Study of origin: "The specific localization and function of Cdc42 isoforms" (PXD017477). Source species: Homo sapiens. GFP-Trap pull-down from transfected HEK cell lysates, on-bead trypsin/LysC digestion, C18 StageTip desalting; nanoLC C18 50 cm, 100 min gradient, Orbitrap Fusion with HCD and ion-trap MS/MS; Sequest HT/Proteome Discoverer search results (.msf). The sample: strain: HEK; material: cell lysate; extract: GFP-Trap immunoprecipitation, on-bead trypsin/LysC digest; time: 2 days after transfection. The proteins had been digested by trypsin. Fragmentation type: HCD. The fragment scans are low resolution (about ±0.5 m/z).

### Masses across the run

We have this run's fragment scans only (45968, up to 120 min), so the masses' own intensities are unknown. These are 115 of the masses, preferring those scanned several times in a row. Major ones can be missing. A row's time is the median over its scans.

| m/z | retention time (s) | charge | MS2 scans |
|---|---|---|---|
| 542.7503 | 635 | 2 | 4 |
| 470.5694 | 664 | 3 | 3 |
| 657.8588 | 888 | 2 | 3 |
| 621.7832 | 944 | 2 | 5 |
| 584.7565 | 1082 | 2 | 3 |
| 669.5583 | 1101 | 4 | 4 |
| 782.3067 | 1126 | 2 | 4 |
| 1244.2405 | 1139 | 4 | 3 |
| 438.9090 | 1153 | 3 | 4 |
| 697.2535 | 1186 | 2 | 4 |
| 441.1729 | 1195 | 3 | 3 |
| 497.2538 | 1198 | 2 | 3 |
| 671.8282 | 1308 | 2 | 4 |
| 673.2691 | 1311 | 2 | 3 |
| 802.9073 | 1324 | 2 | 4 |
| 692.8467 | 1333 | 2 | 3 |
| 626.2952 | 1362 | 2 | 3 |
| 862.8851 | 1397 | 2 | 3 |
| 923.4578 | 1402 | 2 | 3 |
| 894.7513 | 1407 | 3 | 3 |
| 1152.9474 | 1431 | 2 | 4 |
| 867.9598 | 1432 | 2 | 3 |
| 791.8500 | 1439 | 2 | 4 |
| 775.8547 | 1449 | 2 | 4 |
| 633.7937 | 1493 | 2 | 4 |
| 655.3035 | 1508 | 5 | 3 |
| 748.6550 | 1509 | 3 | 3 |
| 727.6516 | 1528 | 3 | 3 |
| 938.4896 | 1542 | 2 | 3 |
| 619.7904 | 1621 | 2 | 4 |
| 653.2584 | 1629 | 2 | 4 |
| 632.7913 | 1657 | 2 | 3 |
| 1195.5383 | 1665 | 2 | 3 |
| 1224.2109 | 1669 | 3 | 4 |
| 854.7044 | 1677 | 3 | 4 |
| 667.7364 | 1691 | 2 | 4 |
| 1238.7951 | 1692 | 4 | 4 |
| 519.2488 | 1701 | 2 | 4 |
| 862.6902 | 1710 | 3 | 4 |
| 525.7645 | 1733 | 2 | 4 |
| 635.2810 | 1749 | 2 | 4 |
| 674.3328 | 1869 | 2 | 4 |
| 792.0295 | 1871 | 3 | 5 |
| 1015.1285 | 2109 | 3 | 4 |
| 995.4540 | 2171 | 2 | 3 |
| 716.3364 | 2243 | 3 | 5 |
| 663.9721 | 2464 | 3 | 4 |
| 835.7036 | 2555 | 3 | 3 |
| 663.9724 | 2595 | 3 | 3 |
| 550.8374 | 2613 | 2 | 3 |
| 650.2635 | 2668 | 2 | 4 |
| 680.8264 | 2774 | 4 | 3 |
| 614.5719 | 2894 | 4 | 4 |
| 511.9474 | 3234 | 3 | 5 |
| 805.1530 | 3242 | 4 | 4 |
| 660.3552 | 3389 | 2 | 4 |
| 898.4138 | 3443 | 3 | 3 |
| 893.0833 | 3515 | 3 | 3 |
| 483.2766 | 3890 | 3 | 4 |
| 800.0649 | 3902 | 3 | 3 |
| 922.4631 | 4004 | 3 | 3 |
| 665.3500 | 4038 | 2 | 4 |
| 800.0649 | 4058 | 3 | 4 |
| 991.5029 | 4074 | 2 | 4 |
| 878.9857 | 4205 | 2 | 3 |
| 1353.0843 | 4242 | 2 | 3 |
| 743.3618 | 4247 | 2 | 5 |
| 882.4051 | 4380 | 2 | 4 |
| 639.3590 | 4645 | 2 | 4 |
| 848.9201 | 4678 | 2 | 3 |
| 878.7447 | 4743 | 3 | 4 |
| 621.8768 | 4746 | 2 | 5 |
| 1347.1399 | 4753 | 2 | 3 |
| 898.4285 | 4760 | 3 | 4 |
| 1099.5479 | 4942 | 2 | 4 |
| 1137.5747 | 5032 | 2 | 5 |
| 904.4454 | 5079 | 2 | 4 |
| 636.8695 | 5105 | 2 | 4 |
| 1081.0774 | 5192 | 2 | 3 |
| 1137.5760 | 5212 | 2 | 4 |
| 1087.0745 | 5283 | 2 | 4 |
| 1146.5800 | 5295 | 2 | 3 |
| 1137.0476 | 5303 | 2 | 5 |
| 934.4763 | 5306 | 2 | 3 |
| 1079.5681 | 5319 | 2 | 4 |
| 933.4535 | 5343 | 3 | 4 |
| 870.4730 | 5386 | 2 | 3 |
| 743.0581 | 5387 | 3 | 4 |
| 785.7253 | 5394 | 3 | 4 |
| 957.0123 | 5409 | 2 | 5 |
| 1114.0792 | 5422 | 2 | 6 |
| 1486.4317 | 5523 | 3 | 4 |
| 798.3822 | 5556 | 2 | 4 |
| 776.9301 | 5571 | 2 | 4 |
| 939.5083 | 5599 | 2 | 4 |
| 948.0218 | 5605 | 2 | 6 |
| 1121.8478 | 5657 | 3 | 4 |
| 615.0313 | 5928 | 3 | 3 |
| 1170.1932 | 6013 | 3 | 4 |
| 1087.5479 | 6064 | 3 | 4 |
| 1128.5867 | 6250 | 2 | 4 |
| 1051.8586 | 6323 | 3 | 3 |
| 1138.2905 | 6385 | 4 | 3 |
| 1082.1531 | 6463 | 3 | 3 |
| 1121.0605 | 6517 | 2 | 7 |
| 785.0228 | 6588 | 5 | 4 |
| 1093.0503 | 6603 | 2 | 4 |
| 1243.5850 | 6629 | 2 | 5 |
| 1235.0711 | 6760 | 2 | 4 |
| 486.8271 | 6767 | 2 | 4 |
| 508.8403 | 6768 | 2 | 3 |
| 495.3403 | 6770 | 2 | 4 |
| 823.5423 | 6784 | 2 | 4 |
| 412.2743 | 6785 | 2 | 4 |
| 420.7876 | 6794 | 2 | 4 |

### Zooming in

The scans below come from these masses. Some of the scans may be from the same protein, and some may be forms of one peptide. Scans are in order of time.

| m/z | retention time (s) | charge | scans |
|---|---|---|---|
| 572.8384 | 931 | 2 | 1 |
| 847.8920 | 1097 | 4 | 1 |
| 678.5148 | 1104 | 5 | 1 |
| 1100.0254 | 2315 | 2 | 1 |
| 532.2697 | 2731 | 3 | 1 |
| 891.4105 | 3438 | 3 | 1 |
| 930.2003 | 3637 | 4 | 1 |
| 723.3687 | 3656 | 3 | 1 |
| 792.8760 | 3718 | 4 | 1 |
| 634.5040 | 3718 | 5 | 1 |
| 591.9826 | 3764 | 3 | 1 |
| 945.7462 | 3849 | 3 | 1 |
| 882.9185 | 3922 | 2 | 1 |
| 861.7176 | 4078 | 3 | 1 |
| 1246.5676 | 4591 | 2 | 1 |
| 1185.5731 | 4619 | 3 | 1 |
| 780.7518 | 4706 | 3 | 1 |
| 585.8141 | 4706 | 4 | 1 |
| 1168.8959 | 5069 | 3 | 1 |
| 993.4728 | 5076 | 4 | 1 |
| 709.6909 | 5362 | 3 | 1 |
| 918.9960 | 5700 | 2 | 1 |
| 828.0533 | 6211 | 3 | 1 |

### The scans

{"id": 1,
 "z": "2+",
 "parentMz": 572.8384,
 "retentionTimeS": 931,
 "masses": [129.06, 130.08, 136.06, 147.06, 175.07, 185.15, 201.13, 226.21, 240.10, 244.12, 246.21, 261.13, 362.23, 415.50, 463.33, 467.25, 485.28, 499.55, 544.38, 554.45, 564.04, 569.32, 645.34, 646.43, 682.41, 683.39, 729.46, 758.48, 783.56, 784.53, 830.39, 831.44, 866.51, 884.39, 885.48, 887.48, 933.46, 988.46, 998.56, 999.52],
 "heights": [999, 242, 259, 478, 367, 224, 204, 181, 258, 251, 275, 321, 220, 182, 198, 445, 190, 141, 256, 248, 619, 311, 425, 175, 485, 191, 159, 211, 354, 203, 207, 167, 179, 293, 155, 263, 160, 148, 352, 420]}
Ions assigned: y1+ 147.06, y2+ 261.13, y3+ 362.23, y4+ 463.33, y9+ 988.46, b5+ 569.32, b6+ 682.41, b7+ 783.56, b8+ 884.39, b9+ 998.56, y2-NH3+ 244.12, y7-NH3+ 729.46, b8-H2O+ 866.51, a1+ 129.06, p-H2O++ 564.04, b6+ isotope 683.39, b7+ isotope 784.53, b8+ isotope 885.48
Sequence: REIGILTTNK
Match probability: 95%
Protein: Abl interactor 1 (ABI1, Q8IZP0) (or a close relative)

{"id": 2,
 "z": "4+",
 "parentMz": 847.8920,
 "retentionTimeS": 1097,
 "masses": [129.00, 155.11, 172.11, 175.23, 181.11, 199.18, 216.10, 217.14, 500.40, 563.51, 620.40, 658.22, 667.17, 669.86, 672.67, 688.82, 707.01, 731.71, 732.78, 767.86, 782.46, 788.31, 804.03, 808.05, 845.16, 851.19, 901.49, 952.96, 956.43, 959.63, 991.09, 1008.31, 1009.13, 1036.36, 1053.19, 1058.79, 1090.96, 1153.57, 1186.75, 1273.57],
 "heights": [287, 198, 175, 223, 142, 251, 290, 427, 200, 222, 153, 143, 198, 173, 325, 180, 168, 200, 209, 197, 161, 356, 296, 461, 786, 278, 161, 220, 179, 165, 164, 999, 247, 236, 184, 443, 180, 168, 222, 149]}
Ions assigned: y1+ 175.23, y5+ 667.17, y6+ 782.46, y15++ 845.16, y17++ 959.63, y18++ 1008.31, y18+++ 672.67, b2+ 216.10, b12+ 1273.57, b16++ 851.19, b2-NH3+ 199.18, y19++ or y29+++ 1058.79
Sequence: TNSDSALHQSTMTPTQPESFSSGSQDVHQKR
Match probability: 90%
Protein: CREB-regulated transcription coactivator 1 (CRTC1, Q6UUV9)

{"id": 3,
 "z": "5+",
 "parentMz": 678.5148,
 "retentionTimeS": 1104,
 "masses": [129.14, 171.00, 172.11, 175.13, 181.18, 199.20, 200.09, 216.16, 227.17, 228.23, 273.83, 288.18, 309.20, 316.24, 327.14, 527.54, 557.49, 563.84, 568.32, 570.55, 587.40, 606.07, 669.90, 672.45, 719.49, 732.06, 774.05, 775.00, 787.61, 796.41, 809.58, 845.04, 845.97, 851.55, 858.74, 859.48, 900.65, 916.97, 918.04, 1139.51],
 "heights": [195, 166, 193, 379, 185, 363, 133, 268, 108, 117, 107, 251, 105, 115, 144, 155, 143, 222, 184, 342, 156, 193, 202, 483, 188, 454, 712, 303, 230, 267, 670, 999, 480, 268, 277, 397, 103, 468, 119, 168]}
Same neutral mass as scan 2, at another charge and at about the same time. Recurring here: scan 2's b2+, y1+, y15++ and y18+++.
Ions assigned: y1+ 175.13, y4+ 568.32, y13++ 732.06, y14++ 796.41, y15++ 845.04, y15+++ 563.84, y18+++ 672.45, b2+ 216.16
Sequence: TNSDSALHQSTMTPTQPESFSSGSQDVHQKR
Match probability: 90%
Protein: CREB-regulated transcription coactivator 1 (CRTC1, Q6UUV9)

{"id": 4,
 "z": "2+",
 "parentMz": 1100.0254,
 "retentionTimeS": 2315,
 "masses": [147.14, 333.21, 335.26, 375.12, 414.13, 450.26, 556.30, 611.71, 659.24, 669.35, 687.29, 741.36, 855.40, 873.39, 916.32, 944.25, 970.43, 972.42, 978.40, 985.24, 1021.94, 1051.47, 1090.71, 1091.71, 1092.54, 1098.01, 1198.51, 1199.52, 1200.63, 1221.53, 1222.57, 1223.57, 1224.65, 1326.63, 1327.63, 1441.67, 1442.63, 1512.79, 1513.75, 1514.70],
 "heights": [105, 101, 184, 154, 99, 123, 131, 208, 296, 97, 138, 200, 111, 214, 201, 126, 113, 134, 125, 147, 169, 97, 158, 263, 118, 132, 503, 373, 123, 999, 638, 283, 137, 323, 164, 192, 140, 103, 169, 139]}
Ions assigned: y1+ 147.14, y3+ 335.26, y4+ 450.26, y6+ 741.36, y8+ 970.43, y10+ 1198.51, y11+ 1326.63, y12+ 1441.67, y13+ 1512.79, y17++ 944.25, y18++ 972.42, y19++ 1021.94, b5+ 414.13, b8+ 687.29, b10+ 873.39, b7-H2O+ 556.30, b8-H2O+ 669.35, b10-H2O+ 855.40, y10+ isotope 1199.52, y11+ isotope 1327.63, y12+ isotope 1442.63
Sequence: VGVGTCGIADKPMTQYQDTSK
Match probability: 90%
Protein: Survival of motor neuron-related-splicing factor 30 (SMNDC1, O75940)

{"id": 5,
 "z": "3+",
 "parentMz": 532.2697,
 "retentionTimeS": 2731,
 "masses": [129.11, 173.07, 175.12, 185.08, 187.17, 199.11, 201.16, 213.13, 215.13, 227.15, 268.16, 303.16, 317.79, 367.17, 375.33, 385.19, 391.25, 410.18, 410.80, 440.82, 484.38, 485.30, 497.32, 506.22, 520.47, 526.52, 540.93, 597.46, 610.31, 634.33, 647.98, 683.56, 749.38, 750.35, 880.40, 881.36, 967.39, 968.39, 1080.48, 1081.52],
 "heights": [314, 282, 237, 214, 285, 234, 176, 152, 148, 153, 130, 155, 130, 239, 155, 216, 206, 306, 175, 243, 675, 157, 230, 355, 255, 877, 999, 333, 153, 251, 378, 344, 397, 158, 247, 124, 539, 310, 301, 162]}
Ions assigned: y1+ 175.12, y3+ 391.25, y4+ 506.22, y5+ 634.33, y6+ 749.38, y6++ 375.33, y7+ 880.40, y7++ 440.82, y8+ 967.39, y8++ 484.38, y9+ 1080.48, y9++ 540.93, y10++ 597.46, y11++ 647.98, y12++ 683.56, b2-NH3+ 213.13, b4-NH3+ 385.19, b5-H2O+ 497.32, b6-H2O+ 610.31, p-H2O+++ 526.52, y6+ isotope 750.35, y7+ isotope 881.36, y8+ isotope 968.39, y9+ isotope 1081.52
Sequence: QTATILSMDKDCLR
Match probability: 90%
Protein: GTP-binding protein 1 (GTPBP1, O00178)

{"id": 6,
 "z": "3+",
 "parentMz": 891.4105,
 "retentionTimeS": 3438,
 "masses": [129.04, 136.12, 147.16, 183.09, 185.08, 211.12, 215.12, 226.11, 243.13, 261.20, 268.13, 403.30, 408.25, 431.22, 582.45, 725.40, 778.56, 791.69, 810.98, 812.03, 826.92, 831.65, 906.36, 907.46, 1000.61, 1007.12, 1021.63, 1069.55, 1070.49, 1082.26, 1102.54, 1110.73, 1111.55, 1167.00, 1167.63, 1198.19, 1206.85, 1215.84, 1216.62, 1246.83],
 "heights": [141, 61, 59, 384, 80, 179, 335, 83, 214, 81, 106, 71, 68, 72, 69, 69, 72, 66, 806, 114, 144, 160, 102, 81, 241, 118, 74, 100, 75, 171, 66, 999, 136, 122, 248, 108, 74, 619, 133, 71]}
Ions assigned: y1+ 147.16, y2+ 261.20, y3+ 408.25, y6+ 725.40, y13++ 791.69, y14++ 826.92, y17++ 1000.61, y18++ 1082.26, y19++ 1110.73, y20++ 1167.00, y20+++ 778.56, y21++ 1215.84, y21+++ 810.98, b2+ 243.13, y1-H2O+ 129.04, a2+ 215.12, imm Y 136.12
Sequence: IEPLGYCEDAESNRQLESTEFNK
Match probability: 90%
Protein: PHD finger protein 3 (PHF3, Q92576)

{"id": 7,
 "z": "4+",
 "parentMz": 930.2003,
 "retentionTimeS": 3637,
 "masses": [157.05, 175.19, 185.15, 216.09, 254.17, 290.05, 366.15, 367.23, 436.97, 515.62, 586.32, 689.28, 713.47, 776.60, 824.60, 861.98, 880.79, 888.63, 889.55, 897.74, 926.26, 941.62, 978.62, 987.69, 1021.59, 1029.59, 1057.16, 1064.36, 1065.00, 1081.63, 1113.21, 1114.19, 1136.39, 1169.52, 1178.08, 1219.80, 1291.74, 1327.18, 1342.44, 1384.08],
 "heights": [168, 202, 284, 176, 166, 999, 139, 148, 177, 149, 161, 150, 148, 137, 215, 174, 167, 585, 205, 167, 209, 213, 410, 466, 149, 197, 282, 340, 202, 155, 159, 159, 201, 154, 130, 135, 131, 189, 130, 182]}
Ions assigned: y3+ 290.05, y4+ 436.97, b3+ 366.15, b17++ 824.60, b18++ 888.63, b20++ 987.69, b22++ 1064.36, b23++ 1113.21, b20-H2O++ 978.62
Sequence: VEHPNGTGVLGPHSPPAQPTPGPPDNTLQETGTFPSS
Match probability: 60%
Protein: tRNA (uracil-5-)-methyltransferase homolog A (TRMT2A, Q8IZ69), if the peptide is right

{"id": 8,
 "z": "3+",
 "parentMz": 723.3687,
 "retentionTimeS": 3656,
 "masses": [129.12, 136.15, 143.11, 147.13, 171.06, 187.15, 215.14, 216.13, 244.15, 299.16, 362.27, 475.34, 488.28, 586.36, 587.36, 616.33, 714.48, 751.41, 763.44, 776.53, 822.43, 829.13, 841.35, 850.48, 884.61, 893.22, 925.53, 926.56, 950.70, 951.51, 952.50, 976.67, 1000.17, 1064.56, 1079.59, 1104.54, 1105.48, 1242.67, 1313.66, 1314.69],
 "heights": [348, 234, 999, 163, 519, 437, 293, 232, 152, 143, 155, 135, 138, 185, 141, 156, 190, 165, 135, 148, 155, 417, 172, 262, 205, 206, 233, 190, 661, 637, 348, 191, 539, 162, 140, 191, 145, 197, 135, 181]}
Ions assigned: y1+ 147.13, y4++ 244.15, y5+ 616.33, y6+ 763.44, y7+ 850.48, y9+ 1064.56, b9++ 488.28, b10+ 1104.54, b15++ 841.35, y1-H2O+ 129.12, b10+ isotope 1105.48
Sequence: KIETTGCNQEITSFEINLK
Match probability: 90%
Protein: Queuine tRNA-ribosyltransferase accessory subunit 2 (QTRT2, Q9H974)

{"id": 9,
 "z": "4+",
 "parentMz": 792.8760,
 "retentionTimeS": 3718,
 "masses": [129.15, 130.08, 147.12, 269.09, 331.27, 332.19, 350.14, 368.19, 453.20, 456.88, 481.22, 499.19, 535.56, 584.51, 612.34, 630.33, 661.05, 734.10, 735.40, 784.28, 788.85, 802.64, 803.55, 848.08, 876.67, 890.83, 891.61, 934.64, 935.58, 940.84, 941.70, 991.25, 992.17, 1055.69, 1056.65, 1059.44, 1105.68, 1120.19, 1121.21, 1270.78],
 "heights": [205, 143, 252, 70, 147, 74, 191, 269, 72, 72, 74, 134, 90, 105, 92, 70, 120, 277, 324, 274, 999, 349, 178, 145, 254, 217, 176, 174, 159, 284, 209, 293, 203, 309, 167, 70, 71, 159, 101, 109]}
Ions assigned: y1+ 147.12, y3+ 331.27, y13++ 734.10, y14++ 802.64, y14+++ 535.56, y15+++ 584.51, y16++ 940.84, y17++ 991.25, y17+++ 661.05, y18++ 1055.69, y19++ 1120.19, y23+++ 890.83, y24+++ 934.64, b3+ 368.19, b4+ 499.19, b5+ 630.33, b9+ 1059.44, y1-H2O+ 129.15, b3-H2O+ 350.14, b4-H2O+ 481.22, b5-H2O+ 612.34, b8-H2O++ 456.88, b7-NH3+ or y20-H2O+++ 784.28, p-H2O++++ 788.85
Sequence: ETHMMGNEEETEFHGLRFPLSHLDALK
Match probability: 99%
Protein: Ribosomal oxygenase 2 (RIOX2, Q8IUF8)

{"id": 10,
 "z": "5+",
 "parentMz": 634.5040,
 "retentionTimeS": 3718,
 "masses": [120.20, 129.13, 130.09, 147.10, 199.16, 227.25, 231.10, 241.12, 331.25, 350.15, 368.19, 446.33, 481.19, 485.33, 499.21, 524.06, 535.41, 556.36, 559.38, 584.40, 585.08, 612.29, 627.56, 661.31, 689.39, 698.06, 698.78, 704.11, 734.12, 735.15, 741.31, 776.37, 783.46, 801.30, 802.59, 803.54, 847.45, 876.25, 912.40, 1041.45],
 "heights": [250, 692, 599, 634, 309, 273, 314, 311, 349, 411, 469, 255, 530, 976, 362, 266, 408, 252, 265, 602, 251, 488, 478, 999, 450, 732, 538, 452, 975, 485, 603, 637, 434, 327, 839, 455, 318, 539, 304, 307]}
The same neutral mass as scan 9, in a different charge state and at about the same time. The peaks in common include that scan's b3+, b4+, y1+, y3+, y13++, y14++, y14+++ and y17+++.
Ions assigned: y1+ 147.10, y3+ 331.25, y4+ 446.33, y5+ 559.38, y7+ 783.46, y13++ 734.12, y14++ 802.59, y14+++ 535.41, y15++ 876.25, y16+++ 627.56, y17+++ 661.31, y18+++ 704.11, y22+++ 847.45, b2+ 231.10, b3+ 368.19, b4+ 499.21, b7+ 801.30, y1-H2O+ 129.13, imm F 120.20
Sequence: ETHMMGNEEETEFHGLRFPLSHLDALK
Match probability: 99%
Protein: Ribosomal oxygenase 2 (RIOX2, Q8IUF8)

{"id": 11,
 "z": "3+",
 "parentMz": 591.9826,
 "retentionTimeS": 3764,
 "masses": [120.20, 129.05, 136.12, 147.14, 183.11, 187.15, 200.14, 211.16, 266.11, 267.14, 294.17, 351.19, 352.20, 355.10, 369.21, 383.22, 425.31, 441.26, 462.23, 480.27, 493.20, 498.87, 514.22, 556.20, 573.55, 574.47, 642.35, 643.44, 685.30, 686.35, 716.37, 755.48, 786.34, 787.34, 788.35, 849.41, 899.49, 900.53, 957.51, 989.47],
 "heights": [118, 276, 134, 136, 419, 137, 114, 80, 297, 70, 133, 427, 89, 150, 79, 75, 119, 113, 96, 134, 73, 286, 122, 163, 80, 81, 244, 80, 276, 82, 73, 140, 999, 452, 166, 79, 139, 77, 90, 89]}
Ions assigned: y3+ 383.22, y4+ 514.22, y5+ 642.35, y6+ 755.48, y8+ 989.47, b5+ 573.55, b2-H2O+ 183.11, b4-NH3+ 441.26, b5-NH3+ 556.20, imm F 120.20, y5+ isotope 643.44
Sequence: LSKEDVLSFIQMHRA
Match probability: 99%
Protein: Cap-specific mRNA (nucleoside-2'-O-)-methyltransferase 1 (CMTR1, Q8N1G2)

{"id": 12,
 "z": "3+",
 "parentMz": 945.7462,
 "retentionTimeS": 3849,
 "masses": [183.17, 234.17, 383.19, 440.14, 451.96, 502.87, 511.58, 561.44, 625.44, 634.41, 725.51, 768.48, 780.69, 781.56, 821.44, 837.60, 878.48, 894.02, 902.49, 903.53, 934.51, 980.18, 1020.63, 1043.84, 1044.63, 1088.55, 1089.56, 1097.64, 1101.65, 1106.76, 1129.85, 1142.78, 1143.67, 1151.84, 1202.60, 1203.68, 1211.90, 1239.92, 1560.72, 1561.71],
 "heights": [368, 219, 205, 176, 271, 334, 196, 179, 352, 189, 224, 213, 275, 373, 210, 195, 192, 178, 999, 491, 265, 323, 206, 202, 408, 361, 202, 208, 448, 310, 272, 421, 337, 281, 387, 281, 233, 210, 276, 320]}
Ions assigned: y2+ 234.17, y8+ 902.49, y8++ 451.96, y10+ 1088.55, y11+ 1202.60, b4++ 183.17, b14++ 725.51, b18-H2O++ 894.02, y8+ isotope 903.53, y10+ isotope 1089.56, y11+ isotope 1203.68
Sequence: LHGGFDSDCSEDGEALNGEPELDLTSK
Match probability: 60%
Protein: GTP-binding protein 1 (GTPBP1, O00178), if the peptide is right

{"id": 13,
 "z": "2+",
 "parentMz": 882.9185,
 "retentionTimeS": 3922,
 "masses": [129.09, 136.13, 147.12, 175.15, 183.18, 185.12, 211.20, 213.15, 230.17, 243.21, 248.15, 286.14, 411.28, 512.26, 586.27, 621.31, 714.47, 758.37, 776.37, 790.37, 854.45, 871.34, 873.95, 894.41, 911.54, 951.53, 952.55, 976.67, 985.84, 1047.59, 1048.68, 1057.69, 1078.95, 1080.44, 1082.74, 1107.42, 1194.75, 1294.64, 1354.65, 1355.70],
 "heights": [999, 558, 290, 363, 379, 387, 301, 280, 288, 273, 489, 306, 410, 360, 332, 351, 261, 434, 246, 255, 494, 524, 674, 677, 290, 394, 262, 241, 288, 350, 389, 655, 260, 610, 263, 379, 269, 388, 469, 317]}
Ions assigned: y1+ 147.12, y2+ 248.15, y8+ 894.41, b5+ 512.26, b7+ 758.37, b8+ 871.34, b12++ 621.31, y1-H2O+ 129.09, y2-H2O+ 230.17, y3+ or b4+ 411.28, y12+ or b13+ 1354.65, p-H2O++ 873.95, imm Y 136.13
Sequence: TGDHTMDIPGCLLYTK
Match probability: 90%
Protein: Queuine tRNA-ribosyltransferase accessory subunit 2 (QTRT2, Q9H974)

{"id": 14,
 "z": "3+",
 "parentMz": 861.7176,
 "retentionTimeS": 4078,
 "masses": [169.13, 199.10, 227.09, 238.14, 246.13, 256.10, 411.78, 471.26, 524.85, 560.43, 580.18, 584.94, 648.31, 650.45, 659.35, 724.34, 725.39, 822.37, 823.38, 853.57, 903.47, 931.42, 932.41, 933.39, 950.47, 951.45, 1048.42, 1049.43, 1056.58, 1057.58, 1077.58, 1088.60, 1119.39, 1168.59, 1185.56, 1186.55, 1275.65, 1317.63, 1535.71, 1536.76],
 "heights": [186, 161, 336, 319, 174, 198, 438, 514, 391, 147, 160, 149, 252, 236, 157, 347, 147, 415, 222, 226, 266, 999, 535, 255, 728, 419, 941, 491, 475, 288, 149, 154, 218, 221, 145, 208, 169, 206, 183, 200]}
Ions assigned: y2+ 246.13, y5+ 471.26, y8+ 822.37, y8++ 411.78, y10+ 1048.42, y10++ 524.85, y11+ 1119.39, y11++ 560.43, b6+ 648.31, b9+ 931.42, b12+ 1186.55, b13+ 1317.63, b13++ 659.35, b15+ 1535.71, y8-H3PO4+ 724.34, y10-H3PO4+ 950.47, y12-H3PO4+ 1168.59, b2-NH3+ 227.09, b21-H3PO4++ 1056.58, a9+ 903.47, y12-H3PO4++ or b12-H2O++ 584.94, b13-H2O++ or y13-H3PO4++ 650.45, y8+ isotope 823.38, b9+ isotope 932.41, y10+ isotope 1049.43, b15+ isotope 1536.76
Sequence: SRSAMDSPVPASMFAPEPSS(ph)PGAAR
Match probability: 90%
Runners-up: SRSAMDSPVPASMFAPEPS(ph)SPGAAR, probability 5%
These differ only in where the modification sits.
Protein: GTP-binding protein 1 (GTPBP1, O00178)

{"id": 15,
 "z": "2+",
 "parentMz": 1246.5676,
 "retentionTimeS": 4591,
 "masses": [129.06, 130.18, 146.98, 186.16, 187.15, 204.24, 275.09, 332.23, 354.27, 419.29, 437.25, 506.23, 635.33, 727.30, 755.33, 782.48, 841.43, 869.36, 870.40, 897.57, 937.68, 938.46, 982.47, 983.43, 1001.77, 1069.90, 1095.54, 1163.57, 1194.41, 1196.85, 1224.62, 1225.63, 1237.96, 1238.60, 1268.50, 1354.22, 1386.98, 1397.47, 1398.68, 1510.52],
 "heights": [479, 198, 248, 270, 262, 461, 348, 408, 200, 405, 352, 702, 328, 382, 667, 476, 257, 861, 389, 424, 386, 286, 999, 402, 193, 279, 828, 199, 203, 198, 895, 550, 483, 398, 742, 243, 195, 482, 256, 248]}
Ions assigned: y1+ 146.98, y2+ 204.24, y3+ 275.09, y4+ 332.23, y5+ 419.29, y6+ 506.23, y7+ 635.33, y8+ 782.48, y9+ 897.57, y13+ 1268.50, y14+ 1397.47, y15+ 1510.52, y20++ 1069.90, b3+ 354.27, b6+ 755.33, b7+ 869.36, b8+ 982.47, b9+ 1095.54, b10+ 1224.62, y1-H2O+ 129.06, y2-H2O+ 186.16, y12-NH3+ 1194.41, b4-H2O+ 437.25, a6+ 727.30, a7+ 841.43, p-H2O++ 1237.96, b7+ isotope 870.40, b8+ isotope 983.43, b10+ isotope 1225.63
Sequence: E(-h2o)IETYHNLLEGGQEDFESSGAGK
Match probability: 45%
Runners-up: EIE(-h2o)TYHNLLEGGQEDFESSGAGK, probability 40%
These differ only in where the modification sits.
Protein: Keratin, type I cytoskeletal 9 (KRT9, P35527) (or a close relative), a common contaminant

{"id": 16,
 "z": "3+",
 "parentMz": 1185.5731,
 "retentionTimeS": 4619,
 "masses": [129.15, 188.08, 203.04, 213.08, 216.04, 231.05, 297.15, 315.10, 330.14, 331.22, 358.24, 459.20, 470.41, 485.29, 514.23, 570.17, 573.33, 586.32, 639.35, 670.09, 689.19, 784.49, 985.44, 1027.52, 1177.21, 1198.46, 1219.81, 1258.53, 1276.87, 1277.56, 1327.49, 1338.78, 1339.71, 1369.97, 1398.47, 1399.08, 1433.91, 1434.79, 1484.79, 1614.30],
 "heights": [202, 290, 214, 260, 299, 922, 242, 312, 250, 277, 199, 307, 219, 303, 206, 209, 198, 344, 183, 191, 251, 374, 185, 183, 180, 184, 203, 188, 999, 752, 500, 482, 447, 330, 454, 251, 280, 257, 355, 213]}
Ions assigned: y7+ 784.49, y12+ 1338.78, y12++ 670.09, y23++ 1276.87, y25++ 1369.97, y26++ 1398.47, y27++ 1433.91, b2+ 231.05, b3+ 330.14, b4+ 459.20, b6+ 689.19, b12++ 586.32, y1-H2O+ 129.15, b2-H2O+ 213.08, b5-H2O+ 570.17, b10-H2O+ 985.44, a2+ 203.04, y12+ isotope 1339.71
Sequence: TEVEETAGSVPAEELVEMDAEPQEAEPAKELVK
Match probability: 90%
Protein: A-kinase anchor protein 12 (AKAP12, Q02952)

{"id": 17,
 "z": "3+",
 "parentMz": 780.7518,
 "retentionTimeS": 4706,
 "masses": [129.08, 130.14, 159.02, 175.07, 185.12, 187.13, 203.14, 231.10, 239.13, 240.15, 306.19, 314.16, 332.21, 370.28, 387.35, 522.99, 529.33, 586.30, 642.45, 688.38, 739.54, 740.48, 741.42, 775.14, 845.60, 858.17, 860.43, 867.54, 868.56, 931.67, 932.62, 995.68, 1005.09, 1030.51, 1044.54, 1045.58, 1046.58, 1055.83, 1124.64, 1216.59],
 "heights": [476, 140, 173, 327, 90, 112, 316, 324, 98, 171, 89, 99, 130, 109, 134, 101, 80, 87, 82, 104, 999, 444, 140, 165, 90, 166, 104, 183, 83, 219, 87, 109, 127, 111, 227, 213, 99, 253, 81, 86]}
Ions assigned: y1+ 175.07, y4+ 529.33, y5+ 642.45, y6+ 739.54, y6++ 370.28, y7+ 867.54, y8+ 995.68, y9+ 1124.64, y13++ 858.17, y14++ 931.67, y15++ 1005.09, y16++ 1055.83, b2+ 231.10, b3+ 332.21, b4++ 240.15, b8+ 1030.51, b9+ 1216.59, b3-H2O+ 314.16, a2+ 203.14, p-H2O+++ 775.14, imm W 159.02, y6+ isotope 740.48, y7+ isotope 868.56
Sequence: TETFFKEFWEQKPLLIQR
Match probability: 99%
Protein: Ribosomal oxygenase 2 (RIOX2, Q8IUF8)

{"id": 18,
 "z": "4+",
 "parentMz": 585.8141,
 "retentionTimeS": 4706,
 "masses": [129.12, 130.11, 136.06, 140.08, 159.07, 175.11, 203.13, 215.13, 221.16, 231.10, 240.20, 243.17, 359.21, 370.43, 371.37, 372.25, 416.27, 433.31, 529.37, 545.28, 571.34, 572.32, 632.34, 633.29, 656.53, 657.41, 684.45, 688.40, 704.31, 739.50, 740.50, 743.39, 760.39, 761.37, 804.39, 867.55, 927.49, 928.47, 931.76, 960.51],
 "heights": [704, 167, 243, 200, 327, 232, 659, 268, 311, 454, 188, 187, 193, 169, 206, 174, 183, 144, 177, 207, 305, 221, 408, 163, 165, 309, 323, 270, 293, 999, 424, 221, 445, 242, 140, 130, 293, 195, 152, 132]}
Same neutral mass as scan 17, in a different charge state and at about the same time. The peaks in common include that scan's b2+, y1+, y4+, y6+, y6++, y7+ and y14++.
Ions assigned: y1+ 175.11, y3+ 416.27, y4+ 529.37, y6+ 739.50, y6++ 370.43, y7+ 867.55, y14++ 931.76, y16+++ 704.31, b2+ 231.10, a2+ 203.13, imm W 159.07, y6+ isotope 740.50
Sequence: TETFFKEFWEQKPLLIQR
Match probability: 90%
Protein: Ribosomal oxygenase 2 (RIOX2, Q8IUF8)

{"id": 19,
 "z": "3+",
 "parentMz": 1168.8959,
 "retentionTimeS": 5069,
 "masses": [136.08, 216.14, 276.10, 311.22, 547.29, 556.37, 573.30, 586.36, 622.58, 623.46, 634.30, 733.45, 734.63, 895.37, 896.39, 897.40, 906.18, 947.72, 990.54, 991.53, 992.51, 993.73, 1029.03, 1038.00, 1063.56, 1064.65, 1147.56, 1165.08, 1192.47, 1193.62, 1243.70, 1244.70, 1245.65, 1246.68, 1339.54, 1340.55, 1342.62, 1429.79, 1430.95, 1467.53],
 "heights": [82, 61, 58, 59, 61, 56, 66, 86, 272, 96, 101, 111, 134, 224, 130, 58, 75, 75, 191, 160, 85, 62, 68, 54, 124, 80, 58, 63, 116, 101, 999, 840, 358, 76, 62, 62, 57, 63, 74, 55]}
Ions assigned: y5+ 547.29, y6+ 634.30, y7+ 733.45, y10+ 990.54, y13+ 1243.70, y13++ 622.58, y14+ 1342.62, y15+ 1429.79, b7+ 895.37, b9+ 1063.56, b10+ 1192.47, b11+ 1339.54, b12+ 1467.53, b12++ 734.63, b15++ 906.18, b17++ 1038.00, y22-H2O++ 1147.56, b17-H2O++ 1029.03, imm Y 136.08, b7+ isotope 896.39, b9+ isotope 1064.65, b10+ isotope 1193.62, y13+ isotope 1244.70, b11+ isotope 1340.55
Sequence: TSYREEEPAEFQIDDTYSVPGVGTVVSGTTLR with an M+1 precursor
Match probability: 70%
Runners-up: TSYREEEPAEFQ(deam)IDDTYSVPGVGTVVSGTTLR, probability 10%
The extra dalton could be deamidation or an isotope peak.
Protein: GTP-binding protein 1 (GTPBP1, O00178), if the peptide is right

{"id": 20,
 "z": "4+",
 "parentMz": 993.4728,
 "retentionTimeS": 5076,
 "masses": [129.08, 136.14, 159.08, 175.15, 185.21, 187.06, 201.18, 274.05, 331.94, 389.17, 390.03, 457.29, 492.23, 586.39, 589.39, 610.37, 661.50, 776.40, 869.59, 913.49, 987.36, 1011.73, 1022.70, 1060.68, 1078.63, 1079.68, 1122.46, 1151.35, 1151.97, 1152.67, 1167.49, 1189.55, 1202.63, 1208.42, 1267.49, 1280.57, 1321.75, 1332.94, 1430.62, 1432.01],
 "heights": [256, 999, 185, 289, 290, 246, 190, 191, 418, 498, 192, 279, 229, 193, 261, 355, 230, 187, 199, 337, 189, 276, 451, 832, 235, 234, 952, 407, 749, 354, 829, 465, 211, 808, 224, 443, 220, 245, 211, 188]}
Ions assigned: y9+ 913.49, y9++ 457.29, y13+ 1430.62, y20++ 1078.63, y24+++ 869.59, y27++ 1432.01, y32+++ 1151.35, b2+ 187.06, y1-H2O+ 129.08, b4-H2O+ 389.17, b6-H2O+ 589.39, a5+ 492.23, b19++ or y28-H2O+++ 987.36, y21++ or y31+++ 1122.46, imm Y 136.14, imm W 159.08
Sequence: EGYGLSWNSNLSGHLLSASDDHTVCLWDINAGPKEGK
Match probability: 90%
Protein: Histone-binding protein RBBP7 (RBBP7, Q16576)

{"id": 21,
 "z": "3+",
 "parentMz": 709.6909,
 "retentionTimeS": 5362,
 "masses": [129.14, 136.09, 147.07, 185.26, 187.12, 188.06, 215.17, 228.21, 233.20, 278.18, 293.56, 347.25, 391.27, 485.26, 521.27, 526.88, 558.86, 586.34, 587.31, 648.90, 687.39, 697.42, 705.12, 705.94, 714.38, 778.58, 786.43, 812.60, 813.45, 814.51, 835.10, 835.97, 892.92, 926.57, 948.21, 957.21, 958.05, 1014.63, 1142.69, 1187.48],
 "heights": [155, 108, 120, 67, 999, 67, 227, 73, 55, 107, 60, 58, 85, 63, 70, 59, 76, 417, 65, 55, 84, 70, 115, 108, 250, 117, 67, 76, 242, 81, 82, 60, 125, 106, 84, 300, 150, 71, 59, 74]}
Ions assigned: y1+ 147.07, y2+ 278.18, y3+ 391.27, y9+ 1142.69, y11++ 705.12, y12++ 778.58, y13++ 835.10, y14++ 892.92, y15++ 957.21, b2+ 215.17, b13++ 812.60, y1-H2O+ 129.14, y15-H2O++ 948.21, a2+ 187.12
Sequence: TLEDIFHEHMQELILMK
Match probability: 99%
Protein: F-box only protein 31 (FBXO31, Q5XUX0)

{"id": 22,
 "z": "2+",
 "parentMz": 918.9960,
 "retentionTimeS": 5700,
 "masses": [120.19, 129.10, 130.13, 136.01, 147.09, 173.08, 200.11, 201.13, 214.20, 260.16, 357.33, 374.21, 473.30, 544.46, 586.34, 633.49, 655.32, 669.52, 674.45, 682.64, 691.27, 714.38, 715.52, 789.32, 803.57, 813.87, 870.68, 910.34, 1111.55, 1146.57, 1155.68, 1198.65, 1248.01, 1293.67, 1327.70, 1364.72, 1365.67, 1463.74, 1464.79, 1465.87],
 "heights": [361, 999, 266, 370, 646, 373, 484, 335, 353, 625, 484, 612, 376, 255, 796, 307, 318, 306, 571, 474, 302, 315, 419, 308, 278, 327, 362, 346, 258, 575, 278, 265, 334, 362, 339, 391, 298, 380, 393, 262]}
Ions assigned: y1+ 147.09, y2+ 260.16, y3+ 374.21, y4+ 473.30, y5+ 544.46, y6+ 691.27, y11++ 669.52, b10+ 1146.57, b11+ 1293.67, b12+ 1364.72, b13+ 1463.74, a2+ 129.10, p-H2O++ 910.34, imm F 120.19, imm Y 136.01, b12+ isotope 1365.67, b13+ isotope 1464.79
Sequence: VGIDDVRDYLFAVNIK
Match probability: 99%
Protein: Cap-specific mRNA (nucleoside-2'-O-)-methyltransferase 1 (CMTR1, Q8N1G2)

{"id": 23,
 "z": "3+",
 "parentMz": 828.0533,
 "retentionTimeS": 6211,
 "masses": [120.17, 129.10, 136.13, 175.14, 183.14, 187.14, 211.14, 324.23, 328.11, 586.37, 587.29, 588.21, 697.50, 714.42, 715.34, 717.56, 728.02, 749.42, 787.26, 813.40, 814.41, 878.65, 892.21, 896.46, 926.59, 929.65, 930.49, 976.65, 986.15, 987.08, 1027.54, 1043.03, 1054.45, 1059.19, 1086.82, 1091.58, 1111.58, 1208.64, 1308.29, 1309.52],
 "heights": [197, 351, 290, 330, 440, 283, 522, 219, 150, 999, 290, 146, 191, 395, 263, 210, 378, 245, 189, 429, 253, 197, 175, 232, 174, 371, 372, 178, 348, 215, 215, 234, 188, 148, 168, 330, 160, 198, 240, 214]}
Ions assigned: no assignments
Sequence: none found

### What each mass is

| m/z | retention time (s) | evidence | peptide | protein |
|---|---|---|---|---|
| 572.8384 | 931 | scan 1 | REIGILTTNK | ABI1 (or a close relative) |
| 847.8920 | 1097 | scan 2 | TNSDSALHQSTMTPTQPESFSSGSQDVHQKR | CRTC1 |
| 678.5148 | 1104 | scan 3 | TNSDSALHQSTMTPTQPESFSSGSQDVHQKR | CRTC1 |
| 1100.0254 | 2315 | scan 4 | VGVGTCGIADKPMTQYQDTSK | SMNDC1 |
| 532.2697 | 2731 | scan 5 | QTATILSMDKDCLR | GTPBP1 |
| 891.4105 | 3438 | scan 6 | IEPLGYCEDAESNRQLESTEFNK | PHF3 |
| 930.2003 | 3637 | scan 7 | VEHPNGTGVLGPHSPPAQPTPGPPDNTLQETGTFPSS (uncertain) | TRMT2A, if the peptide is right |
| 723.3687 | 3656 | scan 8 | KIETTGCNQEITSFEINLK | QTRT2 |
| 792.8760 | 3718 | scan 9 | ETHMMGNEEETEFHGLRFPLSHLDALK | RIOX2 |
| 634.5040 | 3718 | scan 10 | ETHMMGNEEETEFHGLRFPLSHLDALK | RIOX2 |
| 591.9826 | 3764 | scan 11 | LSKEDVLSFIQMHRA | CMTR1 |
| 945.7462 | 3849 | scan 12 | LHGGFDSDCSEDGEALNGEPELDLTSK (uncertain) | GTPBP1, if the peptide is right |
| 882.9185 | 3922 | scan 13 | TGDHTMDIPGCLLYTK | QTRT2 |
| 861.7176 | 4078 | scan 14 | SRSAMDSPVPASMFAPEPSS(ph)PGAAR (site uncertain) | GTPBP1 |
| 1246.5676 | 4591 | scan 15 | E(-h2o)IETYHNLLEGGQEDFESSGAGK (site uncertain) | KRT9 (or a close relative), a contaminant |
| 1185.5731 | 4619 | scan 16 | TEVEETAGSVPAEELVEMDAEPQEAEPAKELVK | AKAP12 |
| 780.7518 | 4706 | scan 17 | TETFFKEFWEQKPLLIQR | RIOX2 |
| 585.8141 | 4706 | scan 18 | TETFFKEFWEQKPLLIQR | RIOX2 |
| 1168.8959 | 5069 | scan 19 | TSYREEEPAEFQIDDTYSVPGVGTVVSGTTLR with an M+1 precursor (uncertain) | GTPBP1, if the peptide is right |
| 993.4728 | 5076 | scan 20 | EGYGLSWNSNLSGHLLSASDDHTVCLWDINAGPKEGK | RBBP7 |
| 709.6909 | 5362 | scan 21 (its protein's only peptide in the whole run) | TLEDIFHEHMQELILMK | FBXO31 (rests on one peptide) |
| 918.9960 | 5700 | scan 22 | VGIDDVRDYLFAVNIK | CMTR1 |
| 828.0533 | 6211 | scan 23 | no label | - |

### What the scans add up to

- Scans 5 and 14: 2 peptides of GTP-binding protein 1 (GTPBP1, O00178). These scans cover residues 6-30 and 520-533 of its 669 residues. Scans 12 and 19 may belong here too.
- Scans 8 and 13: 2 peptides of Queuine tRNA-ribosyltransferase accessory subunit 2 (QTRT2, Q9H974). These scans cover residues 23-38 and 318-336 of its 415 residues.
- Scans 9, 10, 17 and 18: 2 peptides of Ribosomal oxygenase 2 (RIOX2, Q8IUF8). These scans cover residues 51-68 and 402-428 of its 465 residues.
- Scans 11 and 22: 2 peptides of Cap-specific mRNA (nucleoside-2'-O-)-methyltransferase 1 (CMTR1, Q8N1G2). These scans cover residues 451-466 and 821-835 of its 835 residues.